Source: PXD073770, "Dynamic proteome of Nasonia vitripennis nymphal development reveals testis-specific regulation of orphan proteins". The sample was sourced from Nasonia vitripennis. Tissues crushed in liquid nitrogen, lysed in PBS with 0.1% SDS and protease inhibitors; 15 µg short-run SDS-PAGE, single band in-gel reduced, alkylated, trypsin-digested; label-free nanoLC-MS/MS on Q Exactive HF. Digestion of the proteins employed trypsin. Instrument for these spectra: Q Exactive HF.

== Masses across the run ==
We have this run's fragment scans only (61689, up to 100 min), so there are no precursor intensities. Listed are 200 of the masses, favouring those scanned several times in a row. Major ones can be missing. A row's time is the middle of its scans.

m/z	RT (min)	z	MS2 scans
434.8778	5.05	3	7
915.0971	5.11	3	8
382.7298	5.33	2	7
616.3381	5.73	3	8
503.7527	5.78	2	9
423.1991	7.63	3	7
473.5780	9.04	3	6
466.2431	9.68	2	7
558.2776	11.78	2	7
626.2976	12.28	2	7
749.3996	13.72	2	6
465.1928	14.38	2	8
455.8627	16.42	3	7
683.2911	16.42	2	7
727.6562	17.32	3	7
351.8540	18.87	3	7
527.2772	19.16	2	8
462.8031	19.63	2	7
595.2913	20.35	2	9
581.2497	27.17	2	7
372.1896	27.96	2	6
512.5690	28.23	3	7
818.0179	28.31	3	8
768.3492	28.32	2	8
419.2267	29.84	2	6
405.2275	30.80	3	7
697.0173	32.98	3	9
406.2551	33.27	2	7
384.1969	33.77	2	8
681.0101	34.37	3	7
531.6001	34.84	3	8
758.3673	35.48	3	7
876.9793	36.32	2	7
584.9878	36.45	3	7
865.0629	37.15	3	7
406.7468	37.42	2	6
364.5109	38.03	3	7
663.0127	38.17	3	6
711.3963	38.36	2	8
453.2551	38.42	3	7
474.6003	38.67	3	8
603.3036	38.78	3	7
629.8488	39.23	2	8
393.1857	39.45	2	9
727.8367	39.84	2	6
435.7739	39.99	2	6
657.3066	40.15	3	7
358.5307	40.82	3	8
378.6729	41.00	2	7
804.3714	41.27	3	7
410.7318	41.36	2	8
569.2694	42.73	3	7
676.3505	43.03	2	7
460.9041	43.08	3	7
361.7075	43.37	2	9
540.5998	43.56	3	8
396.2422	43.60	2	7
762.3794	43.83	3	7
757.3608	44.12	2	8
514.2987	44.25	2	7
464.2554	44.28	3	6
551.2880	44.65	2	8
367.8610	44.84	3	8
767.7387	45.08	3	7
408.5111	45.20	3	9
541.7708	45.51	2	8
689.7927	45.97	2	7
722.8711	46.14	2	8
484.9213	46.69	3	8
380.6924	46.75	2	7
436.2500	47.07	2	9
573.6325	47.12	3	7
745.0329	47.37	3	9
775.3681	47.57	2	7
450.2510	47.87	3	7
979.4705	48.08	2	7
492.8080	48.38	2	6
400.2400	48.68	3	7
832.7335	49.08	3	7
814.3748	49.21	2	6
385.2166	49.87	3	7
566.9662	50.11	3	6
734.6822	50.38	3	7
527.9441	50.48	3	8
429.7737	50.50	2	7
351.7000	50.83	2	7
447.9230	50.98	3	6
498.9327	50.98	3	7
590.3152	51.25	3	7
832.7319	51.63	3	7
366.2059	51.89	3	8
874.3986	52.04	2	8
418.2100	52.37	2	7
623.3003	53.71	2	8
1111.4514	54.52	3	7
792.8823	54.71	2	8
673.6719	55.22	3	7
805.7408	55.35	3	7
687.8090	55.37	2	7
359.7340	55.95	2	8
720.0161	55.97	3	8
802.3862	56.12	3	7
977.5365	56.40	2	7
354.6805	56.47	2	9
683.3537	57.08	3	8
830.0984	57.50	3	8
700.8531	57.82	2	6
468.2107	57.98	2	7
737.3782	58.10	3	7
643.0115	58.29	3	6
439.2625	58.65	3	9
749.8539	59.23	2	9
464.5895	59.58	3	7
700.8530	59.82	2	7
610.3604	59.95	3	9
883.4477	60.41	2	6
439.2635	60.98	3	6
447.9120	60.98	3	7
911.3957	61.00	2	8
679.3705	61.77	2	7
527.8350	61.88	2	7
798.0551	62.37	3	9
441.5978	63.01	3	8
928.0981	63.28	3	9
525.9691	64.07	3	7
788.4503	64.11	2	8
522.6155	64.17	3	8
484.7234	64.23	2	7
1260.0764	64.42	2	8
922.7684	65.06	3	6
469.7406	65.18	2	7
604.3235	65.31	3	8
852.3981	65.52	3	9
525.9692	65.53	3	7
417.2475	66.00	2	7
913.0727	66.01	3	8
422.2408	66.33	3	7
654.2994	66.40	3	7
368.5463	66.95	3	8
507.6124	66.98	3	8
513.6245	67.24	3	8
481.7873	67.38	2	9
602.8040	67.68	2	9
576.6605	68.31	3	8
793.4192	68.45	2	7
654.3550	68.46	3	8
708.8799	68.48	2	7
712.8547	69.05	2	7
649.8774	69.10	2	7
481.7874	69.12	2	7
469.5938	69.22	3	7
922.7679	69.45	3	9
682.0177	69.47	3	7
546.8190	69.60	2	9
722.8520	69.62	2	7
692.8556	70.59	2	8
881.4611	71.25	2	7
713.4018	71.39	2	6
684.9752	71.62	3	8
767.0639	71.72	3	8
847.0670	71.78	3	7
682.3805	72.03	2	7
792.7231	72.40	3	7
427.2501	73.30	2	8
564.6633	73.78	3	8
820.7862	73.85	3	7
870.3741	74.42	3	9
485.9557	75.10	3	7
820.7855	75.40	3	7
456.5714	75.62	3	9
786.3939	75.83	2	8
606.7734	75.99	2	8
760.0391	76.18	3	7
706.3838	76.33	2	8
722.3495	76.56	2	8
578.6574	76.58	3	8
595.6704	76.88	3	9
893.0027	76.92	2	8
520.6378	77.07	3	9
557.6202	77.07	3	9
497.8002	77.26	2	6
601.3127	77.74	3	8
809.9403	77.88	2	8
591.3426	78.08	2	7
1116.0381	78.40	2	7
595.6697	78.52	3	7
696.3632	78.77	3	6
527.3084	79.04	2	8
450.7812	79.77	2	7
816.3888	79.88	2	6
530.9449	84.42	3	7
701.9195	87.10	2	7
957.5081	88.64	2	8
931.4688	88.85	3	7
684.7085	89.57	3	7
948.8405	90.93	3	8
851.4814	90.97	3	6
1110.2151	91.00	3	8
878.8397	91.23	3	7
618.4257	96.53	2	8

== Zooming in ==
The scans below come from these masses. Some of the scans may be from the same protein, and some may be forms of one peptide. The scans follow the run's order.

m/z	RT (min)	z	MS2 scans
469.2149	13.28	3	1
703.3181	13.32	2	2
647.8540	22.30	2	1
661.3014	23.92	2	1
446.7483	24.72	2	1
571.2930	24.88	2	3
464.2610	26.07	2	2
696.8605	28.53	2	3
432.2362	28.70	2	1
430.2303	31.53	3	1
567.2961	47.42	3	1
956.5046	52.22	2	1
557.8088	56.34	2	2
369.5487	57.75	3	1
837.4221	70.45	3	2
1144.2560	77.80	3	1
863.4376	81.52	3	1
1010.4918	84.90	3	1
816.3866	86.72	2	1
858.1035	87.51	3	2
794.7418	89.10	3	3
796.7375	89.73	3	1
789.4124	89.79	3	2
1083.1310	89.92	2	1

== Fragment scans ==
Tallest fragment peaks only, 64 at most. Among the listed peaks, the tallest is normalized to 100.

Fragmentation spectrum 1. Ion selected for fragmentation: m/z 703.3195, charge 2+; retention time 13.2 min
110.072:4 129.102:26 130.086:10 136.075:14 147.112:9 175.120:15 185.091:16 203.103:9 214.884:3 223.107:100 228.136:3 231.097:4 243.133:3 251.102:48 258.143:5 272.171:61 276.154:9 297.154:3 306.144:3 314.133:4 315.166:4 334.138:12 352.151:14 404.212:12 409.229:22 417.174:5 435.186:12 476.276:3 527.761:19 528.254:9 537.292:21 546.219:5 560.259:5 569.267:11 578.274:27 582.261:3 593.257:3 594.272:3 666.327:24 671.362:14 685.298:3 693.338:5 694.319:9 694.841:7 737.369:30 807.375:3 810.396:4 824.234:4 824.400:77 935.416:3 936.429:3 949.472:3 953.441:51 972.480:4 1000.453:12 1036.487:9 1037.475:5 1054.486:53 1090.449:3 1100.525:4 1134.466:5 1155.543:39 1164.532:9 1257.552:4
Fragment matches:
110.072	immonium H
136.075	immonium Y
175.120	y1
185.091	TT-H2O internal
203.103	TT internal
223.107	a2
231.097	TE internal
251.102	b2
272.171	y2
334.138	b3-H2O
352.151	b3
409.229	y3
435.186	b4-H2O
537.292	y4
569.267	y10-H2O²⁺
578.274	y10²⁺
666.327	y5
694.319	precursor-H2O²⁺
737.369	y6
807.375	y7-NH3
824.400	y7
936.429	y8-NH3
953.441	y8
1036.487	y9-H2O
1037.475	y9-NH3
1054.486	y9
1134.466	b10
1155.543	y10
Best hit: SYTTESAEQHPR 99%

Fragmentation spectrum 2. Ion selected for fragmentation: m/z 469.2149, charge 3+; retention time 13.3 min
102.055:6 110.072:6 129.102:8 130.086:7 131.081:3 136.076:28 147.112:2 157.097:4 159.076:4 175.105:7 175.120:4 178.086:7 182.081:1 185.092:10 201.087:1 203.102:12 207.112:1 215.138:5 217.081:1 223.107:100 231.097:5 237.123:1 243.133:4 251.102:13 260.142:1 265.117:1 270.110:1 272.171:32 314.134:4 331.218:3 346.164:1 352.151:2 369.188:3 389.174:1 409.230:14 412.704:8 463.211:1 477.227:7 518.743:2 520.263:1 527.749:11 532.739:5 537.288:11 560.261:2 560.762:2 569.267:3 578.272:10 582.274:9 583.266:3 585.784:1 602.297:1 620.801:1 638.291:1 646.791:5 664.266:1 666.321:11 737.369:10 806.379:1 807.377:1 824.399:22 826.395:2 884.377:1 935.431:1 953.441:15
Same neutral mass as scan 1, at another charge and at about the same time. Recurring here: that scan's y1, y2, y3, y4, y6, y7, y8 and y10²⁺.
Fragment matches:
102.055	immonium E
110.072	immonium H
131.081	SA-CO internal
136.076	immonium Y
159.076	SA internal
175.120	y1
185.092	TT-H2O internal
201.087	AE internal
203.102	TT internal
217.081	ES internal
223.107	a2
231.097	TE internal
237.123	YT-CO internal
251.102	b2
265.117	YT internal
272.171	y2
352.151	b3
369.188	y6²⁺
409.230	y3
412.704	y7²⁺
463.211	precursor-H2O³⁺
477.227	y8²⁺
518.743	y9-H2O²⁺
520.263	y4-NH3
527.749	y9²⁺
537.288	y4
569.267	y10-H2O²⁺
578.272	y10²⁺
737.369	y6
807.377	y7-NH3
824.399	y7
935.431	y8-H2O
953.441	y8
Best hit: SYTTESAEQHPR 99%

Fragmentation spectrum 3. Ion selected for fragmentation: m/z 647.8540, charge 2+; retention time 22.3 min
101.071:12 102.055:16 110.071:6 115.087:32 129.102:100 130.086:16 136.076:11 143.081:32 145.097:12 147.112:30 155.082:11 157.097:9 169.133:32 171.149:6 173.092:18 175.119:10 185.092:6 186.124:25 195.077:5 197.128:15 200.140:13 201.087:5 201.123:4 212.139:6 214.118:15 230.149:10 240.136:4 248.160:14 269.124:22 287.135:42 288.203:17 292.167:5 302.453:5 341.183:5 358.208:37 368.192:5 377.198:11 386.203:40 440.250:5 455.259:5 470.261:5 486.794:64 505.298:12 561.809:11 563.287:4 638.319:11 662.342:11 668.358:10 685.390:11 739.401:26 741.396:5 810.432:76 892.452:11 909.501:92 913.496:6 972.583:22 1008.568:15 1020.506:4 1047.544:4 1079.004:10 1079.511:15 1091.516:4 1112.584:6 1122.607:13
Fragment matches:
102.055	immonium E
115.087	AA-CO internal
129.102	y1-H2O
130.086	y1-NH3
136.076	immonium Y
143.081	AA internal
145.097	a2
147.112	y1
155.082	b2-H2O
173.092	b2
186.124	NV-CO internal
214.118	NV internal
230.149	y2-H2O
248.160	y2
269.124	b3-H2O
287.135	b3
292.167	YK internal
358.208	a4
368.192	b4-H2O
377.198	y3
386.203	b4
455.259	y8²⁺
505.298	y4
561.809	y10²⁺
668.358	y5
739.401	y6
810.432	y7
909.501	y8
1008.568	y9
1047.544	b10
1122.607	y10
Best hit: ATNVVAAYKETK 99%

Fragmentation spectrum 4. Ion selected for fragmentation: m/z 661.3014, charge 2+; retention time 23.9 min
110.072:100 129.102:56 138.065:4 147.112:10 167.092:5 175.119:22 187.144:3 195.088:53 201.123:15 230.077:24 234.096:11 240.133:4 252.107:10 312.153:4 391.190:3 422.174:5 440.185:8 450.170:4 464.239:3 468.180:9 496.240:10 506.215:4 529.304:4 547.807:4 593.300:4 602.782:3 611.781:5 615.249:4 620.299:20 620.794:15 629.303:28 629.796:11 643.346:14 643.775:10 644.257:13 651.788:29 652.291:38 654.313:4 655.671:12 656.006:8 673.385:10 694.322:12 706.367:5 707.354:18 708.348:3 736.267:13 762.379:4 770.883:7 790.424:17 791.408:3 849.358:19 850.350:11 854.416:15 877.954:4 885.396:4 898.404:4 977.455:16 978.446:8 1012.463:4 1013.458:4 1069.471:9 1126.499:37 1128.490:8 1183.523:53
Fragment matches:
110.072	immonium H
175.119	y1
440.185	a4
450.170	b4-H2O
464.239	y8-CH4SO²⁺
468.180	b4
496.240	y8²⁺
529.304	y5-CH4SO
593.300	y5
615.249	b5
629.303	precursor-CH4SO²⁺
643.346	y6-CH4SO
652.291	precursor-H2O²⁺
707.354	y6
854.416	y7
Best hit: ESNHFNASM(ox)LR 99%
Further peaks fit a co-eluting peptide: DNIKLDDDSER, charge 2, m/z 660.31; its peaks: b2 230.077, y3 391.190, y4 506.215, y6 736.267, y7 849.358, y8 977.455

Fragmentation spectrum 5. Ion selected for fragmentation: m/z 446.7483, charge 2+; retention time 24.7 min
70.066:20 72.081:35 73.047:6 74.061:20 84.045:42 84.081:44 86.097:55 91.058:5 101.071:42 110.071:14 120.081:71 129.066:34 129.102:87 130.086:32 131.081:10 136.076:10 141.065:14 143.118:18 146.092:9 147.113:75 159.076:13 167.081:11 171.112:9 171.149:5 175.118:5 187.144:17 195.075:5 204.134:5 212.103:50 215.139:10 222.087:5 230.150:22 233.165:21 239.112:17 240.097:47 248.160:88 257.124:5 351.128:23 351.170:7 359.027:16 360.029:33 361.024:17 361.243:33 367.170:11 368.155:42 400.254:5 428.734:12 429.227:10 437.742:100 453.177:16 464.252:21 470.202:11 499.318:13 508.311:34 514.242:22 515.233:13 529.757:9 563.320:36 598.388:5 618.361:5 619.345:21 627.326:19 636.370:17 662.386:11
Fragment matches:
74.061	immonium T
84.045	immonium Q-NH3
84.081	immonium K-NH3
86.097	immonium L/I
101.071	a1
120.081	immonium F
129.102	y1-H2O
130.086	y1-NH3
147.113	y1
187.144	LT-CO internal
215.139	LT internal
230.150	y2-H2O
239.112	b2-H2O
240.097	b2-NH3
248.160	y2
257.124	b2
361.243	y3
367.170	b3-H2O
368.155	b3-NH3
437.742	precursor-H2O²⁺
508.311	y4
514.242	b4-H2O
618.361	y5-H2O
619.345	y5-NH3
627.326	b5-H2O
636.370	y5
Best hit: QQQFLTK 99%
Further peaks fit a co-eluting peptide: GTAVVLM(ox)GK, charge 2, m/z 446.25; its peaks: b2 159.076, y2 204.134, y3 351.170, y4 464.252, y5 563.320, y6 662.386

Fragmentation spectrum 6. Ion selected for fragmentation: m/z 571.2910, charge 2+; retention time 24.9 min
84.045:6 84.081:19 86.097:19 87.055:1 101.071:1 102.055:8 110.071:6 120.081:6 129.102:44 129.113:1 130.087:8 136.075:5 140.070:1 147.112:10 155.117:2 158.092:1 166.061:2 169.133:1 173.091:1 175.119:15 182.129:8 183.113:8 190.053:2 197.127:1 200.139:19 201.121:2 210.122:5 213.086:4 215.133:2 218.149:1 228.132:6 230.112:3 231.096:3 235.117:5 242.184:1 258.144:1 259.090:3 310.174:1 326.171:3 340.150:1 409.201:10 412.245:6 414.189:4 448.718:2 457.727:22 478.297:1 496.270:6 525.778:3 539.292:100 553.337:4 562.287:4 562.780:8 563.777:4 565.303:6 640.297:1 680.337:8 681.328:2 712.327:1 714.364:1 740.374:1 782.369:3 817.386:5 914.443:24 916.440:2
Fragment matches:
84.045	immonium Q-NH3
86.097	immonium L/I
87.055	immonium N
101.071	a1
110.071	immonium H
129.113	immonium R
136.075	immonium Y
158.092	y1-NH3
175.119	y1
200.139	a2
210.122	b2-H2O
228.132	b2
409.201	y6²⁺
448.718	y7-H2O²⁺
457.727	y7²⁺
562.287	precursor-H2O²⁺
562.780	precursor-NH3²⁺
565.303	y4
680.337	y5
817.386	y6
914.443	y7
Best hit: QVPHDYNLR 99%

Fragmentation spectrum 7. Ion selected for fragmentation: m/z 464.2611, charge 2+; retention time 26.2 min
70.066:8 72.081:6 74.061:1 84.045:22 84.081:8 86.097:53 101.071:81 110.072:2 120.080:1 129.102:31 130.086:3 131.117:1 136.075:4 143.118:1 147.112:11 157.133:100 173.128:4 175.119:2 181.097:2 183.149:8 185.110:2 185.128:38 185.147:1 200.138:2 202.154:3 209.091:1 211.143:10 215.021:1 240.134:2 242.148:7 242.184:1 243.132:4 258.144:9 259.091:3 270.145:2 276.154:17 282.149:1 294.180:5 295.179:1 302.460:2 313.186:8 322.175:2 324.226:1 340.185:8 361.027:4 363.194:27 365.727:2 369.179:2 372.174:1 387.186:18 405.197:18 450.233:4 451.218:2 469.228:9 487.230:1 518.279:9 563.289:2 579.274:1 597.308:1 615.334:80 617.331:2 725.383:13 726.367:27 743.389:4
Fragment matches:
70.066	immonium P
84.045	immonium E-H2O
84.081	immonium K-NH3
86.097	immonium L/I
101.071	immonium Q
129.102	y1-H2O
130.086	y1-NH3
147.112	y1
157.133	a2
183.149	PI-CO internal
185.128	b2
211.143	PI internal
242.148	LQ internal
243.132	IE internal
258.144	y2-H2O
259.091	EE internal
276.154	y2
295.179	b3-H2O
313.186	b3
322.175	PIE-H2O internal
340.185	PIE internal
363.194	y6-H2O²⁺
372.174	IEE internal
387.186	y3-H2O
405.197	y3
469.228	PIEE internal
518.279	y4
615.334	y5
725.383	y6-H2O
726.367	y6-NH3
743.389	y6
Best hit: ALQPIEEK 99%

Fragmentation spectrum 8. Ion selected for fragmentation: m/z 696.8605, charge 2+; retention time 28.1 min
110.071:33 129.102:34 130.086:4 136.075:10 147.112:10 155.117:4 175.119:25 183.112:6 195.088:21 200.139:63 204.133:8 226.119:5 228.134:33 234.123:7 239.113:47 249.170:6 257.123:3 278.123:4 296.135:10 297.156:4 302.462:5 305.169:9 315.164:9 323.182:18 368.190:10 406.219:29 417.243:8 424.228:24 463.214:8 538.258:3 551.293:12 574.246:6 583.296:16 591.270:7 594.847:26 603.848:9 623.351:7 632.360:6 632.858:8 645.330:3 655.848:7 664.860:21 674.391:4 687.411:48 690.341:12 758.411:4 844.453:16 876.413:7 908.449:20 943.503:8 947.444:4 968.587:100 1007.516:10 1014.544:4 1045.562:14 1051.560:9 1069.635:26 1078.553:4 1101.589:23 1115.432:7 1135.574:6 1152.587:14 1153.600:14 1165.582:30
Fragment matches:
175.119	y1
200.139	a2
228.134	b2
297.156	b3-H2O
315.164	b3
368.190	b4-H2O
417.243	y3
551.293	y10-CH4SO²⁺
583.296	y10²⁺
664.860	precursor-CH4SO²⁺
844.453	y7-CH4SO
908.449	y7
1007.516	y8
1078.553	y9
1101.589	y10-CH4SO
1165.582	y10
Best hit: NISAVTM(ox)KDIER 99%
Further peaks fit a co-eluting peptide: ASNGDAWVQGSDGK, charge 2, m/z 696.31; its peaks: y1 147.112, y2 204.133, y5 463.214, y6 591.270, y7 690.341, y8 876.413

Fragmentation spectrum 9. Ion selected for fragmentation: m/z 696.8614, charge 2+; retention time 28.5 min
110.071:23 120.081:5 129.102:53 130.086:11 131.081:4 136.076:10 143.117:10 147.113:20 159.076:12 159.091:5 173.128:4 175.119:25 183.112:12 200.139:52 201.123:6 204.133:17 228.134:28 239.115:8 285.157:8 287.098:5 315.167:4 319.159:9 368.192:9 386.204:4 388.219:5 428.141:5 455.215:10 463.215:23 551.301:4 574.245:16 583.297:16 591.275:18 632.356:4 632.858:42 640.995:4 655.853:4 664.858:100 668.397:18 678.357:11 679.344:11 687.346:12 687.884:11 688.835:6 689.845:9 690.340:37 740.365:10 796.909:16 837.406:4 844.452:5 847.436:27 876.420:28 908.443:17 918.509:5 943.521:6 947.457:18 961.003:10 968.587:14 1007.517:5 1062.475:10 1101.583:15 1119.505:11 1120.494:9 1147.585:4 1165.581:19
Same precursor as scan 8 and at about the same time. Recurring here: scan 8's b2, b3, y1, y7, y8, y10 and y10²⁺.
Fragment matches:
175.119	y1
200.139	a2
228.134	b2
315.167	b3
368.192	b4-H2O
386.204	b4
551.301	y10-CH4SO²⁺
583.297	y10²⁺
664.858	precursor-CH4SO²⁺
844.452	y7-CH4SO
908.443	y7
943.521	y8-CH4SO
1007.517	y8
1101.583	y10-CH4SO
1147.585	y10-H2O
1165.581	y10
Best hit: NISAVTM(ox)KDIER 90%
Further peaks fit a co-eluting peptide: ASNGDAWVQGSDGK, charge 2, m/z 696.31; its peaks: y1 147.113, b2 159.076, y2 204.133, y3 319.159, y5 463.215, y6 591.275, y7 690.340, y8 876.420, y9 947.457, y11 1119.505

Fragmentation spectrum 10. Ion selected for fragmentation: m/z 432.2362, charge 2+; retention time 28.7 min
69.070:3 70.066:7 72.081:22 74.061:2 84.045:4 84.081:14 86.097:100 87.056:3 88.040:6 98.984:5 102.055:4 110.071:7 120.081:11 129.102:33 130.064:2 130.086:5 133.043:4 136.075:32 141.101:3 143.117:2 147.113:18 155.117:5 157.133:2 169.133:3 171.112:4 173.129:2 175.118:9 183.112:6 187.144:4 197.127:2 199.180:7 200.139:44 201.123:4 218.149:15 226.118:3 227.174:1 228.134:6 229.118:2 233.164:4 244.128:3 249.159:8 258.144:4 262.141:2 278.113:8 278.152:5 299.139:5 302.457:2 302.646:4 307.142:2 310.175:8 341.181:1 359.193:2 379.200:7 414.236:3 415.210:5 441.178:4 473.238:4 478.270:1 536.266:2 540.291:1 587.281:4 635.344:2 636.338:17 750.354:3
Relative to scan 8, this peptide measures about 529.25 Da lighter. Shared peaks include that scan's b2. Moved by the same mass: that scan's y7 to 379.200 (y3 here), y8 to 478.270 (y4 here), y10 to 636.338 (y6 here).
Fragment matches:
72.081	immonium V
74.061	immonium T
84.081	immonium K-NH3
86.097	immonium L/I
87.056	a1
129.102	y1-H2O
130.086	y1-NH3
143.117	AV-CO internal
147.113	y1
171.112	AV internal
173.129	IS-CO internal
183.112	IS-H2O internal
200.139	a2
201.123	IS internal
228.134	b2
258.144	SAV internal
278.152	y2
359.193	SAVT internal
379.200	y3
478.270	y4
636.338	y6
Best hit: NISAVTMK 98%

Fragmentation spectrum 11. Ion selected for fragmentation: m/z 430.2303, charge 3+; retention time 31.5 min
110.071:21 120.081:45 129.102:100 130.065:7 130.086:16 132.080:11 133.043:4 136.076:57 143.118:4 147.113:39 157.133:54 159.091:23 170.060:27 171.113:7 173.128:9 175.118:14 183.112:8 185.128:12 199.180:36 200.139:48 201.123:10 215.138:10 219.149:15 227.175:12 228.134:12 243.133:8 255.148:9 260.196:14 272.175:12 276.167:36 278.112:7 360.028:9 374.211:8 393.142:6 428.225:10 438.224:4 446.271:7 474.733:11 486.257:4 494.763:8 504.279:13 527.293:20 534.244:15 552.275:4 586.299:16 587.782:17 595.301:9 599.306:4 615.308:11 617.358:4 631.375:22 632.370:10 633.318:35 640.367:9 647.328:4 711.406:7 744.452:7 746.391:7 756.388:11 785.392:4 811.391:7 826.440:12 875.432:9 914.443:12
Fragment matches:
110.071	immonium H
120.081	immonium F
129.102	y1-H2O
130.086	y1-NH3
147.113	y1
159.091	immonium W
219.149	a2
260.196	y2
504.279	b4
586.299	y9-H2O²⁺
595.301	y9²⁺
599.306	y5
785.392	y6
914.443	b7
Best hit: VFKEWSHDLK 90%

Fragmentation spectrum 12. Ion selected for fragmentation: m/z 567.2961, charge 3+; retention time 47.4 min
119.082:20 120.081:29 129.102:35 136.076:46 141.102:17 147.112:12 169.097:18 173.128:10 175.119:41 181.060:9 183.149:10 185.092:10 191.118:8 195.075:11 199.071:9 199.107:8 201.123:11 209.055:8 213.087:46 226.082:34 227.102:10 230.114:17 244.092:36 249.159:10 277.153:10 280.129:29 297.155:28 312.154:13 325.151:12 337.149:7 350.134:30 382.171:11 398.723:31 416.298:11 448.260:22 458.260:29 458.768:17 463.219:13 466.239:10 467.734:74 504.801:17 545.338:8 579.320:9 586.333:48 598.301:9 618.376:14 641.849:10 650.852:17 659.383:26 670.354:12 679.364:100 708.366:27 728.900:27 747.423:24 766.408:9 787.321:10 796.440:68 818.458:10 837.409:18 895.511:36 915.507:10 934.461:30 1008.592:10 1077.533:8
Fragment matches:
136.076	immonium Y
175.119	y1
226.082	b2-H2O
244.092	b2
249.159	YL-CO internal
277.153	YL internal
325.151	b3-H2O
350.134	GEY internal
382.171	b4-H2O
398.723	y6²⁺
416.298	y3
448.260	y7²⁺
463.219	GEYL internal
504.801	y8²⁺
545.338	y4
586.333	y9²⁺
641.849	y10-H2O²⁺
650.852	y10²⁺
659.383	y5
670.354	y11-H2O²⁺
679.364	y11²⁺
728.900	y12²⁺
796.440	y6
895.511	y7
1008.592	y8
Best hit: ENVGEYLVHNELKR 99%

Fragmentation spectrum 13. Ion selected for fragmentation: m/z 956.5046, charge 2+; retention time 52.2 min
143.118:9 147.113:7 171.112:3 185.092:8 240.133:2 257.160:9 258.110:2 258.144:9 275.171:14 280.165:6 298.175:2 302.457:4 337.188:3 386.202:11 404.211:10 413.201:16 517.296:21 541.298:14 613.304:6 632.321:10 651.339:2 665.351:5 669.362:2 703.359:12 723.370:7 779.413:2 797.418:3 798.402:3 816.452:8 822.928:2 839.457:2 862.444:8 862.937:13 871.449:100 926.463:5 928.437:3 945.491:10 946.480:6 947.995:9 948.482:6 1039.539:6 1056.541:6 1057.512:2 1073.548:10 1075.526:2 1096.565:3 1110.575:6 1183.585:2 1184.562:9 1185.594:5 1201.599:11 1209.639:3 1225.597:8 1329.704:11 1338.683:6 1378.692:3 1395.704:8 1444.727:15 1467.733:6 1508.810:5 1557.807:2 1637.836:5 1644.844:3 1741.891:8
Fragment matches:
143.118	a2
147.113	y1
171.112	b2
185.092	PS internal
257.160	y2-H2O
258.110	QE internal
258.144	y2-NH3
275.171	y2
280.165	IPS-H2O internal
298.175	IPS internal
337.188	b4-H2O
386.202	y3-H2O
404.211	y3
413.201	PSID internal
517.296	y4
541.298	PSIDK internal
632.321	y5
665.351	y11²⁺
703.359	y6
779.413	y13²⁺
816.452	y7
822.928	y14²⁺
839.457	b8
862.444	y15-H2O²⁺
862.937	y15-NH3²⁺
871.449	y15²⁺
945.491	y8
947.995	precursor-NH3²⁺
1073.548	y9
1096.565	b10
1183.585	y10-H2O
1184.562	y10-NH3
1201.599	y10
1209.639	b11
1329.704	y11
1378.692	b13-NH3
1395.704	b13
1444.727	y12
1508.810	b14
1557.807	y13
1637.836	b15
1644.844	y14
1741.891	y15
Best hit: GIPSIDKQQELADIEQK 99%

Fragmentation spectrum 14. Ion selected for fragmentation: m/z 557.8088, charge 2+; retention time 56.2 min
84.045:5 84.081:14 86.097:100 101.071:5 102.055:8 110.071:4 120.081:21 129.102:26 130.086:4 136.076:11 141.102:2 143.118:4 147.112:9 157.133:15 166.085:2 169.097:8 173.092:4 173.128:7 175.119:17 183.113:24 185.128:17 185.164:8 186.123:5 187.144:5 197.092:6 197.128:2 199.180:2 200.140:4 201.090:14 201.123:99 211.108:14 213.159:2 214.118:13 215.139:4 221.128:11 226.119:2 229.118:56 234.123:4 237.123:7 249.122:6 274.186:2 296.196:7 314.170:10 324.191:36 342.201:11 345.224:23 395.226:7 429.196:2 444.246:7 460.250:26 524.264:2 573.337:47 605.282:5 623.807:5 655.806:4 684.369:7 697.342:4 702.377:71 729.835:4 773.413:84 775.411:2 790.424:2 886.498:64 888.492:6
Fragment matches:
84.045	immonium E-H2O
86.097	immonium L/I
102.055	a1
157.133	LA-CO internal
175.119	y1
185.128	LA internal
185.164	VL-CO internal
201.123	a2
211.108	b2-H2O
213.159	VL internal
229.118	b2
274.186	y2
314.170	LAE internal
324.191	b3-H2O
342.201	b3
345.224	y3
395.226	b4-H2O
429.196	AEID internal
460.250	y4
573.337	y5
684.369	y6-H2O
702.377	y6
773.413	y7
886.498	y8
Best hit: EVLAEIDAVR 99%

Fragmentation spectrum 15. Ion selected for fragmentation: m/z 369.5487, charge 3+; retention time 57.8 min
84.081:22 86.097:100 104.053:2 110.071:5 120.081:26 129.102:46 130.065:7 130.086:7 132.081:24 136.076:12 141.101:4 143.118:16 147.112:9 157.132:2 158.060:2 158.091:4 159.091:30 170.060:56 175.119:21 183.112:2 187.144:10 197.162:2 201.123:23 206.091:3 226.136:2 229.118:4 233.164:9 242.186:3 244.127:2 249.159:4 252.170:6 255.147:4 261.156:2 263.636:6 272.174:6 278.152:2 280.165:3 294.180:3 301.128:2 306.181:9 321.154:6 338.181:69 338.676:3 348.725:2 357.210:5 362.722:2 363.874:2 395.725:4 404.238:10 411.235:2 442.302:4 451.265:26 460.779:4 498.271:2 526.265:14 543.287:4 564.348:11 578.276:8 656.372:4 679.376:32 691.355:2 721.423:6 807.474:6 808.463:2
Fragment matches:
84.081	immonium K-NH3
86.097	immonium L/I
136.076	immonium Y
158.091	y1-NH3
159.091	immonium W
175.119	y1
201.123	DL-CO internal
226.136	y3²⁺
229.118	DL internal
242.186	IK internal
244.127	KD internal
263.636	b4-NH3²⁺
272.174	a2
321.154	y2-NH3
338.181	y2
357.210	IKD internal
363.874	precursor-NH3³⁺
395.725	y6-NH3²⁺
404.238	y6²⁺
411.235	b3-NH3
451.265	y3
460.779	y7²⁺
526.265	b4-NH3
543.287	b4
564.348	y4
656.372	b5
679.376	y5
807.474	y6
Best hit: WIKDLLYR 99%

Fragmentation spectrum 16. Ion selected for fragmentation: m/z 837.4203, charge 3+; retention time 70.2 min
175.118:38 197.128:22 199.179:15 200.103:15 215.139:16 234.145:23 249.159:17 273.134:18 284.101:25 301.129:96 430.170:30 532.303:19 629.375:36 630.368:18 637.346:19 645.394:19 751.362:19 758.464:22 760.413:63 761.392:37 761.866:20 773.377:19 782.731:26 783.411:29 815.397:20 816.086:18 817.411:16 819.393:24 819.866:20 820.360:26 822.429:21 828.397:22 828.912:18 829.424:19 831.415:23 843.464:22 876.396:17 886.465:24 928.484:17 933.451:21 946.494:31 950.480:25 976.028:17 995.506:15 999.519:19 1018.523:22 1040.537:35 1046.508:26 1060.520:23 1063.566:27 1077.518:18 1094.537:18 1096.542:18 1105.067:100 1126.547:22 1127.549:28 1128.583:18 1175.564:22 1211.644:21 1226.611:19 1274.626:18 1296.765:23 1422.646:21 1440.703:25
Fragment matches:
273.134	a2
301.129	b2
430.170	b3
532.303	y5
645.394	y6
758.464	y7
782.731	y19³⁺
819.866	b12²⁺
831.415	precursor-NH3³⁺
876.396	b13²⁺
976.028	y16²⁺
1040.537	y17²⁺
1096.542	y18-NH3²⁺
1105.067	y18²⁺
Best hit: YHEEFYRPENLC(cam)IIITGQVK with an M+1 precursor 85%

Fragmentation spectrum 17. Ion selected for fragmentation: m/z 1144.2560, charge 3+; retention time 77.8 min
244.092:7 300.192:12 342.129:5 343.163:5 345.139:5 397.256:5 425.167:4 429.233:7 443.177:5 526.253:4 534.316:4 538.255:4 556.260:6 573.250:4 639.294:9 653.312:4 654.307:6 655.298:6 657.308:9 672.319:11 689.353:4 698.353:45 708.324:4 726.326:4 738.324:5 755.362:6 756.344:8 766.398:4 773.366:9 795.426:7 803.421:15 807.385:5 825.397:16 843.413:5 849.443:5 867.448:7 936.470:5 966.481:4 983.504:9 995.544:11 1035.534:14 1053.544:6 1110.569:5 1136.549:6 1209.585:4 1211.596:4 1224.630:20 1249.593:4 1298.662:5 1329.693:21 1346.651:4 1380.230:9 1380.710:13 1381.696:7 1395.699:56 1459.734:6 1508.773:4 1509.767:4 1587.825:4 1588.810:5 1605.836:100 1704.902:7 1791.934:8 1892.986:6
Fragment matches:
244.092	EN internal
300.192	b3
342.129	PDE internal
343.163	VEN internal
345.139	NET internal
397.256	y3
429.233	b4
443.177	PDET internal
526.253	b5-NH3
534.316	y4
556.260	PDETL internal
653.312	PIPDET internal
654.307	b6-H2O
655.298	b6-NH3
657.308	PDETLT internal
672.319	b6
689.353	y12-H2O²⁺
698.353	y12²⁺
755.362	b7-H2O
756.344	b7-NH3
773.366	b7
795.426	y6
803.421	y14²⁺
966.481	b9-NH3
983.504	b9
995.544	y8
1110.569	y9
1224.630	y22²⁺
1329.693	y24²⁺
1395.699	y12
1508.773	y13
1509.767	y13 13C
1587.825	y14-H2O
1588.810	y14-NH3
1605.836	y14
1704.902	y15
1791.934	y16
1892.986	y17
Best hit: SIVENETPIPDETLTSVPIPSTDSINFHHIK 99%

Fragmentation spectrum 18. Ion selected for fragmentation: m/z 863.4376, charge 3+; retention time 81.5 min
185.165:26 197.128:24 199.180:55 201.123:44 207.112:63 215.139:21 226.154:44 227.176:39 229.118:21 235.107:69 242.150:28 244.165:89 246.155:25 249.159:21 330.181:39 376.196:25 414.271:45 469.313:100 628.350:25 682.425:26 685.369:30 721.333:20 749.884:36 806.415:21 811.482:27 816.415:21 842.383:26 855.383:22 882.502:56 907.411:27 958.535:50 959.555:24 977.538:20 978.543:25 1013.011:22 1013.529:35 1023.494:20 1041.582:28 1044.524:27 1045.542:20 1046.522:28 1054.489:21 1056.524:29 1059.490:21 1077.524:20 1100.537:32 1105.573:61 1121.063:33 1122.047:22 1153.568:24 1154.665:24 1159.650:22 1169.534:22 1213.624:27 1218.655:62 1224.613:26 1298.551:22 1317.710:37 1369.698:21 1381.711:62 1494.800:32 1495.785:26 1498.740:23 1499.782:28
Fragment matches:
207.112	a2
226.154	y2-H2O
235.107	b2
244.165	y2
330.181	b3-H2O
469.313	y4
682.425	y6
958.535	y8
1013.011	y17²⁺
1045.542	y18-CH4SO²⁺
1077.524	y18²⁺
1105.573	y9
1121.063	y19²⁺
1218.655	y10
1317.710	y11-CH4SO
1381.711	y11
1494.800	y12
Best hit: FSLSENSESLLYLM(ox)FENVPKPK 99%

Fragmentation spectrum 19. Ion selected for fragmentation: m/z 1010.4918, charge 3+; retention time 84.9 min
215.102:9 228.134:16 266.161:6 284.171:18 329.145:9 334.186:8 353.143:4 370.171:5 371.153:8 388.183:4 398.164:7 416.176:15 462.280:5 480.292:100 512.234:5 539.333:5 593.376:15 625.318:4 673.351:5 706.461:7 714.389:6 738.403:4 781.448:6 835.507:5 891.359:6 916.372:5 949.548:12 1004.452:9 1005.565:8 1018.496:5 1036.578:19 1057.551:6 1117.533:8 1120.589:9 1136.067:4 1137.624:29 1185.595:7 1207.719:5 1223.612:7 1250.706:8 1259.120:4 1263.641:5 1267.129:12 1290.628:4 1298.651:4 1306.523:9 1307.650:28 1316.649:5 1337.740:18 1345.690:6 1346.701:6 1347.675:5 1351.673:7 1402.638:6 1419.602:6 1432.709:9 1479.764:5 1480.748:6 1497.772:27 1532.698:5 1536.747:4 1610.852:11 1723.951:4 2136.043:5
Fragment matches:
215.102	b2
266.161	y2-H2O
284.171	y2
329.145	b3
334.186	PVH internal
370.171	NSPA internal
388.183	a4
398.164	b4-H2O
416.176	b4
462.280	y4-H2O
480.292	y4
593.376	y5
706.461	y6
835.507	y7
916.372	b9
949.548	y8
1036.578	y9
1057.551	y19²⁺
1120.589	y10-NH3
1137.624	y10
1223.612	y22²⁺
1250.706	y11
1259.120	y23²⁺
1298.651	y24-H2O²⁺
1306.523	b13
1307.650	y24²⁺
1337.740	y12
1419.602	b14
1479.764	y13-H2O
1480.748	y13-NH3
1497.772	y13
1532.698	b15
1610.852	y14
1723.951	y15
Best hit: VDNSPASNMGGFELIC(cam)SLTSNEIIPVHK 99%

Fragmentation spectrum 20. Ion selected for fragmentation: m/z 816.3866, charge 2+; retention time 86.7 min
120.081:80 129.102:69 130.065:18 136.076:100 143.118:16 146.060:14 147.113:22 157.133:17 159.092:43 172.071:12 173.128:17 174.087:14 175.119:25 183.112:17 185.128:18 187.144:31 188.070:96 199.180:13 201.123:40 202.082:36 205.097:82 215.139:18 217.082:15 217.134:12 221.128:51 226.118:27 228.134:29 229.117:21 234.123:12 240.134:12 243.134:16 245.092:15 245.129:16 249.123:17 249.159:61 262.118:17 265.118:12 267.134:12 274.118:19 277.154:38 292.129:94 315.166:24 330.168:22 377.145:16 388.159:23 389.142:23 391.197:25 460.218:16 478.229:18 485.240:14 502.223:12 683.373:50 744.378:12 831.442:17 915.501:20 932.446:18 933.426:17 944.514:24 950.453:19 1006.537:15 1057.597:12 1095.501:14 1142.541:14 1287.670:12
Fragment matches:
136.076	immonium Y
159.092	immonium W
205.097	y1
249.159	a2
274.118	y2-H2O
277.154	b2
292.129	y2
315.166	NSL internal
330.168	SLE internal
388.159	y3-H2O
389.142	y3-NH3
391.197	b3
460.218	b4-H2O
478.229	b4
502.223	y4-NH3
933.426	b8-NH3
950.453	b8
1095.501	b9-H2O
Best hit: LYNSLEETYLNSW 99%

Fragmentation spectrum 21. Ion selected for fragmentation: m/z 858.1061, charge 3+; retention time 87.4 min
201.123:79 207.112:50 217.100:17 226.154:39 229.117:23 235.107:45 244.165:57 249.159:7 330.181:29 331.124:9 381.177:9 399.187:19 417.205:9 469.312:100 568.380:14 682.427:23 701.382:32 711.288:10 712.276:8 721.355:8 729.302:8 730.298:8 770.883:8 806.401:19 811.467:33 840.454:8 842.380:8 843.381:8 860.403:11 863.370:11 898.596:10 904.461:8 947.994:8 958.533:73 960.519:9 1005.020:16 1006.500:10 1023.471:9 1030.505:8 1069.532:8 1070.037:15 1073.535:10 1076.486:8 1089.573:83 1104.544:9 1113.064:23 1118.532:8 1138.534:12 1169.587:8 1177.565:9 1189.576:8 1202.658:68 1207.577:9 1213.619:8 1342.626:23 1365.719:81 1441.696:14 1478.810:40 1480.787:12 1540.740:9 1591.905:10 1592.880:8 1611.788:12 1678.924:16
Against scan 18, this peptide measures about 15.99 Da lighter. Shared peaks include scan 18's b2, y2, y4, y6 and y8. Shifted by that mass, divided by the ion's charge: scan 18's y9 to 1089.573, y10 to 1202.658, y11 to 1365.719, y12 to 1478.810, y17²⁺ to 1005.020.
Fragment matches:
201.123	SL internal
207.112	a2
217.100	b2-H2O
226.154	y2-H2O
235.107	b2
244.165	y2
330.181	b3-H2O
331.124	SEN internal
469.312	y4
568.380	y5
682.427	y6
811.467	y7
947.994	y16²⁺
958.533	y8
1005.020	y17²⁺
1069.532	y18²⁺
1070.037	y18²⁺ 13C
1076.486	b10-H2O
1089.573	y9
1104.544	y19-NH3²⁺
1113.064	y19²⁺
1169.587	y20²⁺
1189.576	b11-H2O
1202.658	y10
1207.577	b11
1213.619	b21²⁺
1365.719	y11
1478.810	y12
1591.905	y13
1678.924	y14
Best hit: FSLSENSESLLYLMFENVPKPK 99%

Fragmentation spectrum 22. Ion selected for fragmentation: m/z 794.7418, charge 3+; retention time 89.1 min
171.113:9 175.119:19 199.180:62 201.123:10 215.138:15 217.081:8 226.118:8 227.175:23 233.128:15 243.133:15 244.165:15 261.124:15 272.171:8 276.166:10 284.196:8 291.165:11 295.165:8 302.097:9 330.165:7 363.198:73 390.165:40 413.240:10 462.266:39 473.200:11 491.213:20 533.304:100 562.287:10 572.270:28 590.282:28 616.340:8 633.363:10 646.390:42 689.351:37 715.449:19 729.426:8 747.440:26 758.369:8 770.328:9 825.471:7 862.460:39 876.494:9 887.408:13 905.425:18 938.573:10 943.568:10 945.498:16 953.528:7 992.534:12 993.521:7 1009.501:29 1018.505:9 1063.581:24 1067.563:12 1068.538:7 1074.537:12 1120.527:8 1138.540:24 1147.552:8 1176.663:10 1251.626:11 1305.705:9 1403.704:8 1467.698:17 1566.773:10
Fragment matches:
171.113	AV internal
175.119	y1
199.180	a2
201.123	TV internal
215.138	TI internal
217.081	SE internal
227.175	b2
233.128	PY-CO internal
243.133	EL internal
261.124	PY internal
276.166	y2
284.196	IAV internal
330.165	ETV internal
363.198	y3
390.165	PYE internal
462.266	y4
491.213	PYET internal
533.304	y5
590.282	PYETV internal
616.340	b5
646.390	y6
689.351	PYETVV internal
729.426	y7-H2O
747.440	y7
862.460	y8
945.498	y9-CH4SO
1009.501	y9
1074.537	y10-CH4SO
1120.527	y10-H2O
1138.540	y10
1251.626	y11
1403.704	y13-CH4SO
1467.698	y13
1566.773	y14
Best hit: LIPYETVVSELEM(ox)DTIAVSTR 99%

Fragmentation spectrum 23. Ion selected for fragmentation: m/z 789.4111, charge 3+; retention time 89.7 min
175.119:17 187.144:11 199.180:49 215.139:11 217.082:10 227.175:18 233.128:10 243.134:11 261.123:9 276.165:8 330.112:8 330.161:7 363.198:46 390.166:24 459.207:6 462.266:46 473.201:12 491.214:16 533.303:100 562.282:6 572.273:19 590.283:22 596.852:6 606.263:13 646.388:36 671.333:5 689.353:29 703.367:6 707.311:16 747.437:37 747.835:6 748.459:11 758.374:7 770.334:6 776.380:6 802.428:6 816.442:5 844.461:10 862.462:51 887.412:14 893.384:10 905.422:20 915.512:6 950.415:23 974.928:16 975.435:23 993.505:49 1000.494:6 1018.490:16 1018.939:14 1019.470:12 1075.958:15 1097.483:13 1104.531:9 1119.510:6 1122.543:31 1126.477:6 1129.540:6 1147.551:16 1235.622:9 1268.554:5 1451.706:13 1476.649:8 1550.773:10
Against scan 22, the neutral mass is about 15.99 Da lighter. Shared peaks include scan 22's y1, y2, y3, y4, y5, y6, y7 and y8. Shifted by that mass: that scan's y9 to 993.505, y10 to 1122.543, y11 to 1235.622, y13 to 1451.706, y14 to 1550.773.
Fragment matches:
175.119	y1
187.144	TI-CO internal
199.180	a2
215.139	TI internal
217.082	SE internal
227.175	b2
233.128	PY-CO internal
243.134	EL internal
261.123	PY internal
276.165	y2
363.198	y3
390.166	PYE internal
459.207	SELE internal
462.266	y4
491.214	PYET internal
533.303	y5
590.283	PYETV internal
646.388	y6
689.353	PYETVV internal
747.437	y7
816.442	b7
844.461	y8-H2O
862.462	y8
915.512	b8
993.505	y9
1104.531	y10-H2O
1122.543	y10
1235.622	y11
1451.706	y13
1550.773	y14
Best hit: LIPYETVVSELEMDTIAVSTR 99%

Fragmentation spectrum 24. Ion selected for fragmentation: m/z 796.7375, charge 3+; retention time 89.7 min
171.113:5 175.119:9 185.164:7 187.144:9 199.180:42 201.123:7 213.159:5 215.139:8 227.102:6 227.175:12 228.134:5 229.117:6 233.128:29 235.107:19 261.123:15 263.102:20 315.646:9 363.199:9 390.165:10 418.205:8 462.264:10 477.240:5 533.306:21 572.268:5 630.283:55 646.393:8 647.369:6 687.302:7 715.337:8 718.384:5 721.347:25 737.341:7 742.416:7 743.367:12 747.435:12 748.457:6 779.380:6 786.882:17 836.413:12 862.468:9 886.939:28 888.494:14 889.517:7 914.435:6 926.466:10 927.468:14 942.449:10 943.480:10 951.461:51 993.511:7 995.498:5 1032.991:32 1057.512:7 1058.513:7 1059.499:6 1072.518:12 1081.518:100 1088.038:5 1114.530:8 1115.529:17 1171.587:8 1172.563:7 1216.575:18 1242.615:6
Compared with scan 23, the neutral mass is about 21.98 Da heavier. Shared peaks include scan 23's y1, y3, y4, y5, y6, y7, y8 and y9.
Fragment matches:
171.113	AV internal
175.119	y1
187.144	TI-CO internal
199.180	a2
201.123	TV internal
215.139	TI internal
227.175	b2
233.128	PY-CO internal
261.123	PY internal
363.199	y3
390.165	PYE internal
462.264	y4
533.306	y5
646.393	y6
721.347	y19³⁺
737.341	y13²⁺
747.435	y7
786.882	y14²⁺
836.413	y15²⁺
862.468	y8
886.939	y16²⁺
942.449	y17-H2O²⁺
951.461	y17²⁺
993.511	y9
1032.991	y18²⁺
1072.518	y19-H2O²⁺
1081.518	y19²⁺
Best hit: LIPYETVVSELEMDTIAVSTR, carrying a sodium ion in place of a proton (+21.982 Da) at an undetermined site 90%

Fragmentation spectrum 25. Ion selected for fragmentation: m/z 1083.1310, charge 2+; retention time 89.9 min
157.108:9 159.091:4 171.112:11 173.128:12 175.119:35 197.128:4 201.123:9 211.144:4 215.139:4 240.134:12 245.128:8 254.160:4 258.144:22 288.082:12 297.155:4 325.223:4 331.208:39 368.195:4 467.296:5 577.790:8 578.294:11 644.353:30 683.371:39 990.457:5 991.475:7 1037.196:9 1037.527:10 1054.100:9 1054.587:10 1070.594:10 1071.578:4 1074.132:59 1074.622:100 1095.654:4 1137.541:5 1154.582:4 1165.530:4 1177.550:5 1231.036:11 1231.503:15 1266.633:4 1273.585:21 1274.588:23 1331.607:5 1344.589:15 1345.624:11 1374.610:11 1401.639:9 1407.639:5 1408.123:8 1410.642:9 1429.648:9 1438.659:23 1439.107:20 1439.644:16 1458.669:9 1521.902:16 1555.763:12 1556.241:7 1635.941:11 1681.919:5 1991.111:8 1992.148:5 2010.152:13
Fragment matches:
157.108	y1-H2O
175.119	y1
254.160	b2
467.296	y4-NH3
644.353	y5
1070.594	y9
1074.132	precursor-H2O²⁺
1074.622	precursor-NH3²⁺
1095.654	b9
1521.902	b13
1635.941	y14
1681.919	b14
Best hit: RPYIPLILEAILEC(cam)PVLR 90%

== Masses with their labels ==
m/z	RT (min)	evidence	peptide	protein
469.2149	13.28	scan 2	SYTTESAEQHPR	Presequence protease, mitochondrial (A0A7M7G4T9)
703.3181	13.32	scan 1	SYTTESAEQHPR	Presequence protease, mitochondrial (A0A7M7G4T9)
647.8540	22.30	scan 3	ATNVVAAYKETK	Presequence protease, mitochondrial (A0A7M7G4T9)
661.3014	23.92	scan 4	ESNHFNASM(ox)LR	Presequence protease, mitochondrial (A0A7M7G4T9)
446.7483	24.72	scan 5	QQQFLTK	Presequence protease, mitochondrial (A0A7M7G4T9)
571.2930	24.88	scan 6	QVPHDYNLR	Presequence protease, mitochondrial (A0A7M7G4T9)
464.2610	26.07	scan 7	ALQPIEEK	Presequence protease, mitochondrial (A0A7M7G4T9)
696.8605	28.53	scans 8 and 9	NISAVTM(ox)KDIER	Presequence protease, mitochondrial (A0A7M7G4T9)
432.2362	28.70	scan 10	NISAVTMK	Presequence protease, mitochondrial (A0A7M7G4T9)
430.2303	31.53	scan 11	VFKEWSHDLK	Presequence protease, mitochondrial (A0A7M7G4T9)
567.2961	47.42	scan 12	ENVGEYLVHNELKR	Presequence protease, mitochondrial (A0A7M7G4T9)
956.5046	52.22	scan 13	GIPSIDKQQELADIEQK	Presequence protease, mitochondrial (A0A7M7G4T9)
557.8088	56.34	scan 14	EVLAEIDAVR	Presequence protease, mitochondrial (A0A7M7G4T9)
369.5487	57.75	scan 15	WIKDLLYR	Presequence protease, mitochondrial (A0A7M7G4T9)
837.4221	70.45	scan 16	YHEEFYRPENLC(cam)IIITGQVK with an M+1 precursor	Presequence protease, mitochondrial (A0A7M7G4T9)
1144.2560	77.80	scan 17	SIVENETPIPDETLTSVPIPSTDSINFHHIK	Presequence protease, mitochondrial (A0A7M7G4T9)
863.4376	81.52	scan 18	FSLSENSESLLYLM(ox)FENVPKPK	Presequence protease, mitochondrial (A0A7M7G4T9)
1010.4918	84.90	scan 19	VDNSPASNMGGFELIC(cam)SLTSNEIIPVHK	Presequence protease, mitochondrial (A0A7M7G4T9)
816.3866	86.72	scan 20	LYNSLEETYLNSW	Presequence protease, mitochondrial (A0A7M7G4T9)
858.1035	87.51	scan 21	FSLSENSESLLYLMFENVPKPK	Presequence protease, mitochondrial (A0A7M7G4T9)
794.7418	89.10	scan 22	LIPYETVVSELEM(ox)DTIAVSTR	Presequence protease, mitochondrial (A0A7M7G4T9)
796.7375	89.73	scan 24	LIPYETVVSELEMDTIAVSTR with a sodium ion in place of a proton (+21.982 Da); the site is not settled	Presequence protease, mitochondrial (A0A7M7G4T9)
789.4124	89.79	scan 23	LIPYETVVSELEMDTIAVSTR	Presequence protease, mitochondrial (A0A7M7G4T9)
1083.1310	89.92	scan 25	RPYIPLILEAILEC(cam)PVLR	Presequence protease, mitochondrial (A0A7M7G4T9)

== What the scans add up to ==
- Scans 1, 2, 3, 4, 5, 6, 7, 8, 9, 10, 11, 12, 13, 14, 15, 16, 17, 18, 19, 20, 21, 22, 23, 24 and 25: 20 peptides of Presequence protease, mitochondrial (100120144, A0A7M7G4T9). These scans cover residues 4-31, 167-180, 212-231, 238-245, 337-358, 464-480, 504-546, 582-599, 603-623, 658-665, 707-724, 737-746, 886-897, 946-954, 958-969 and 1001-1023 of its 1023 residues.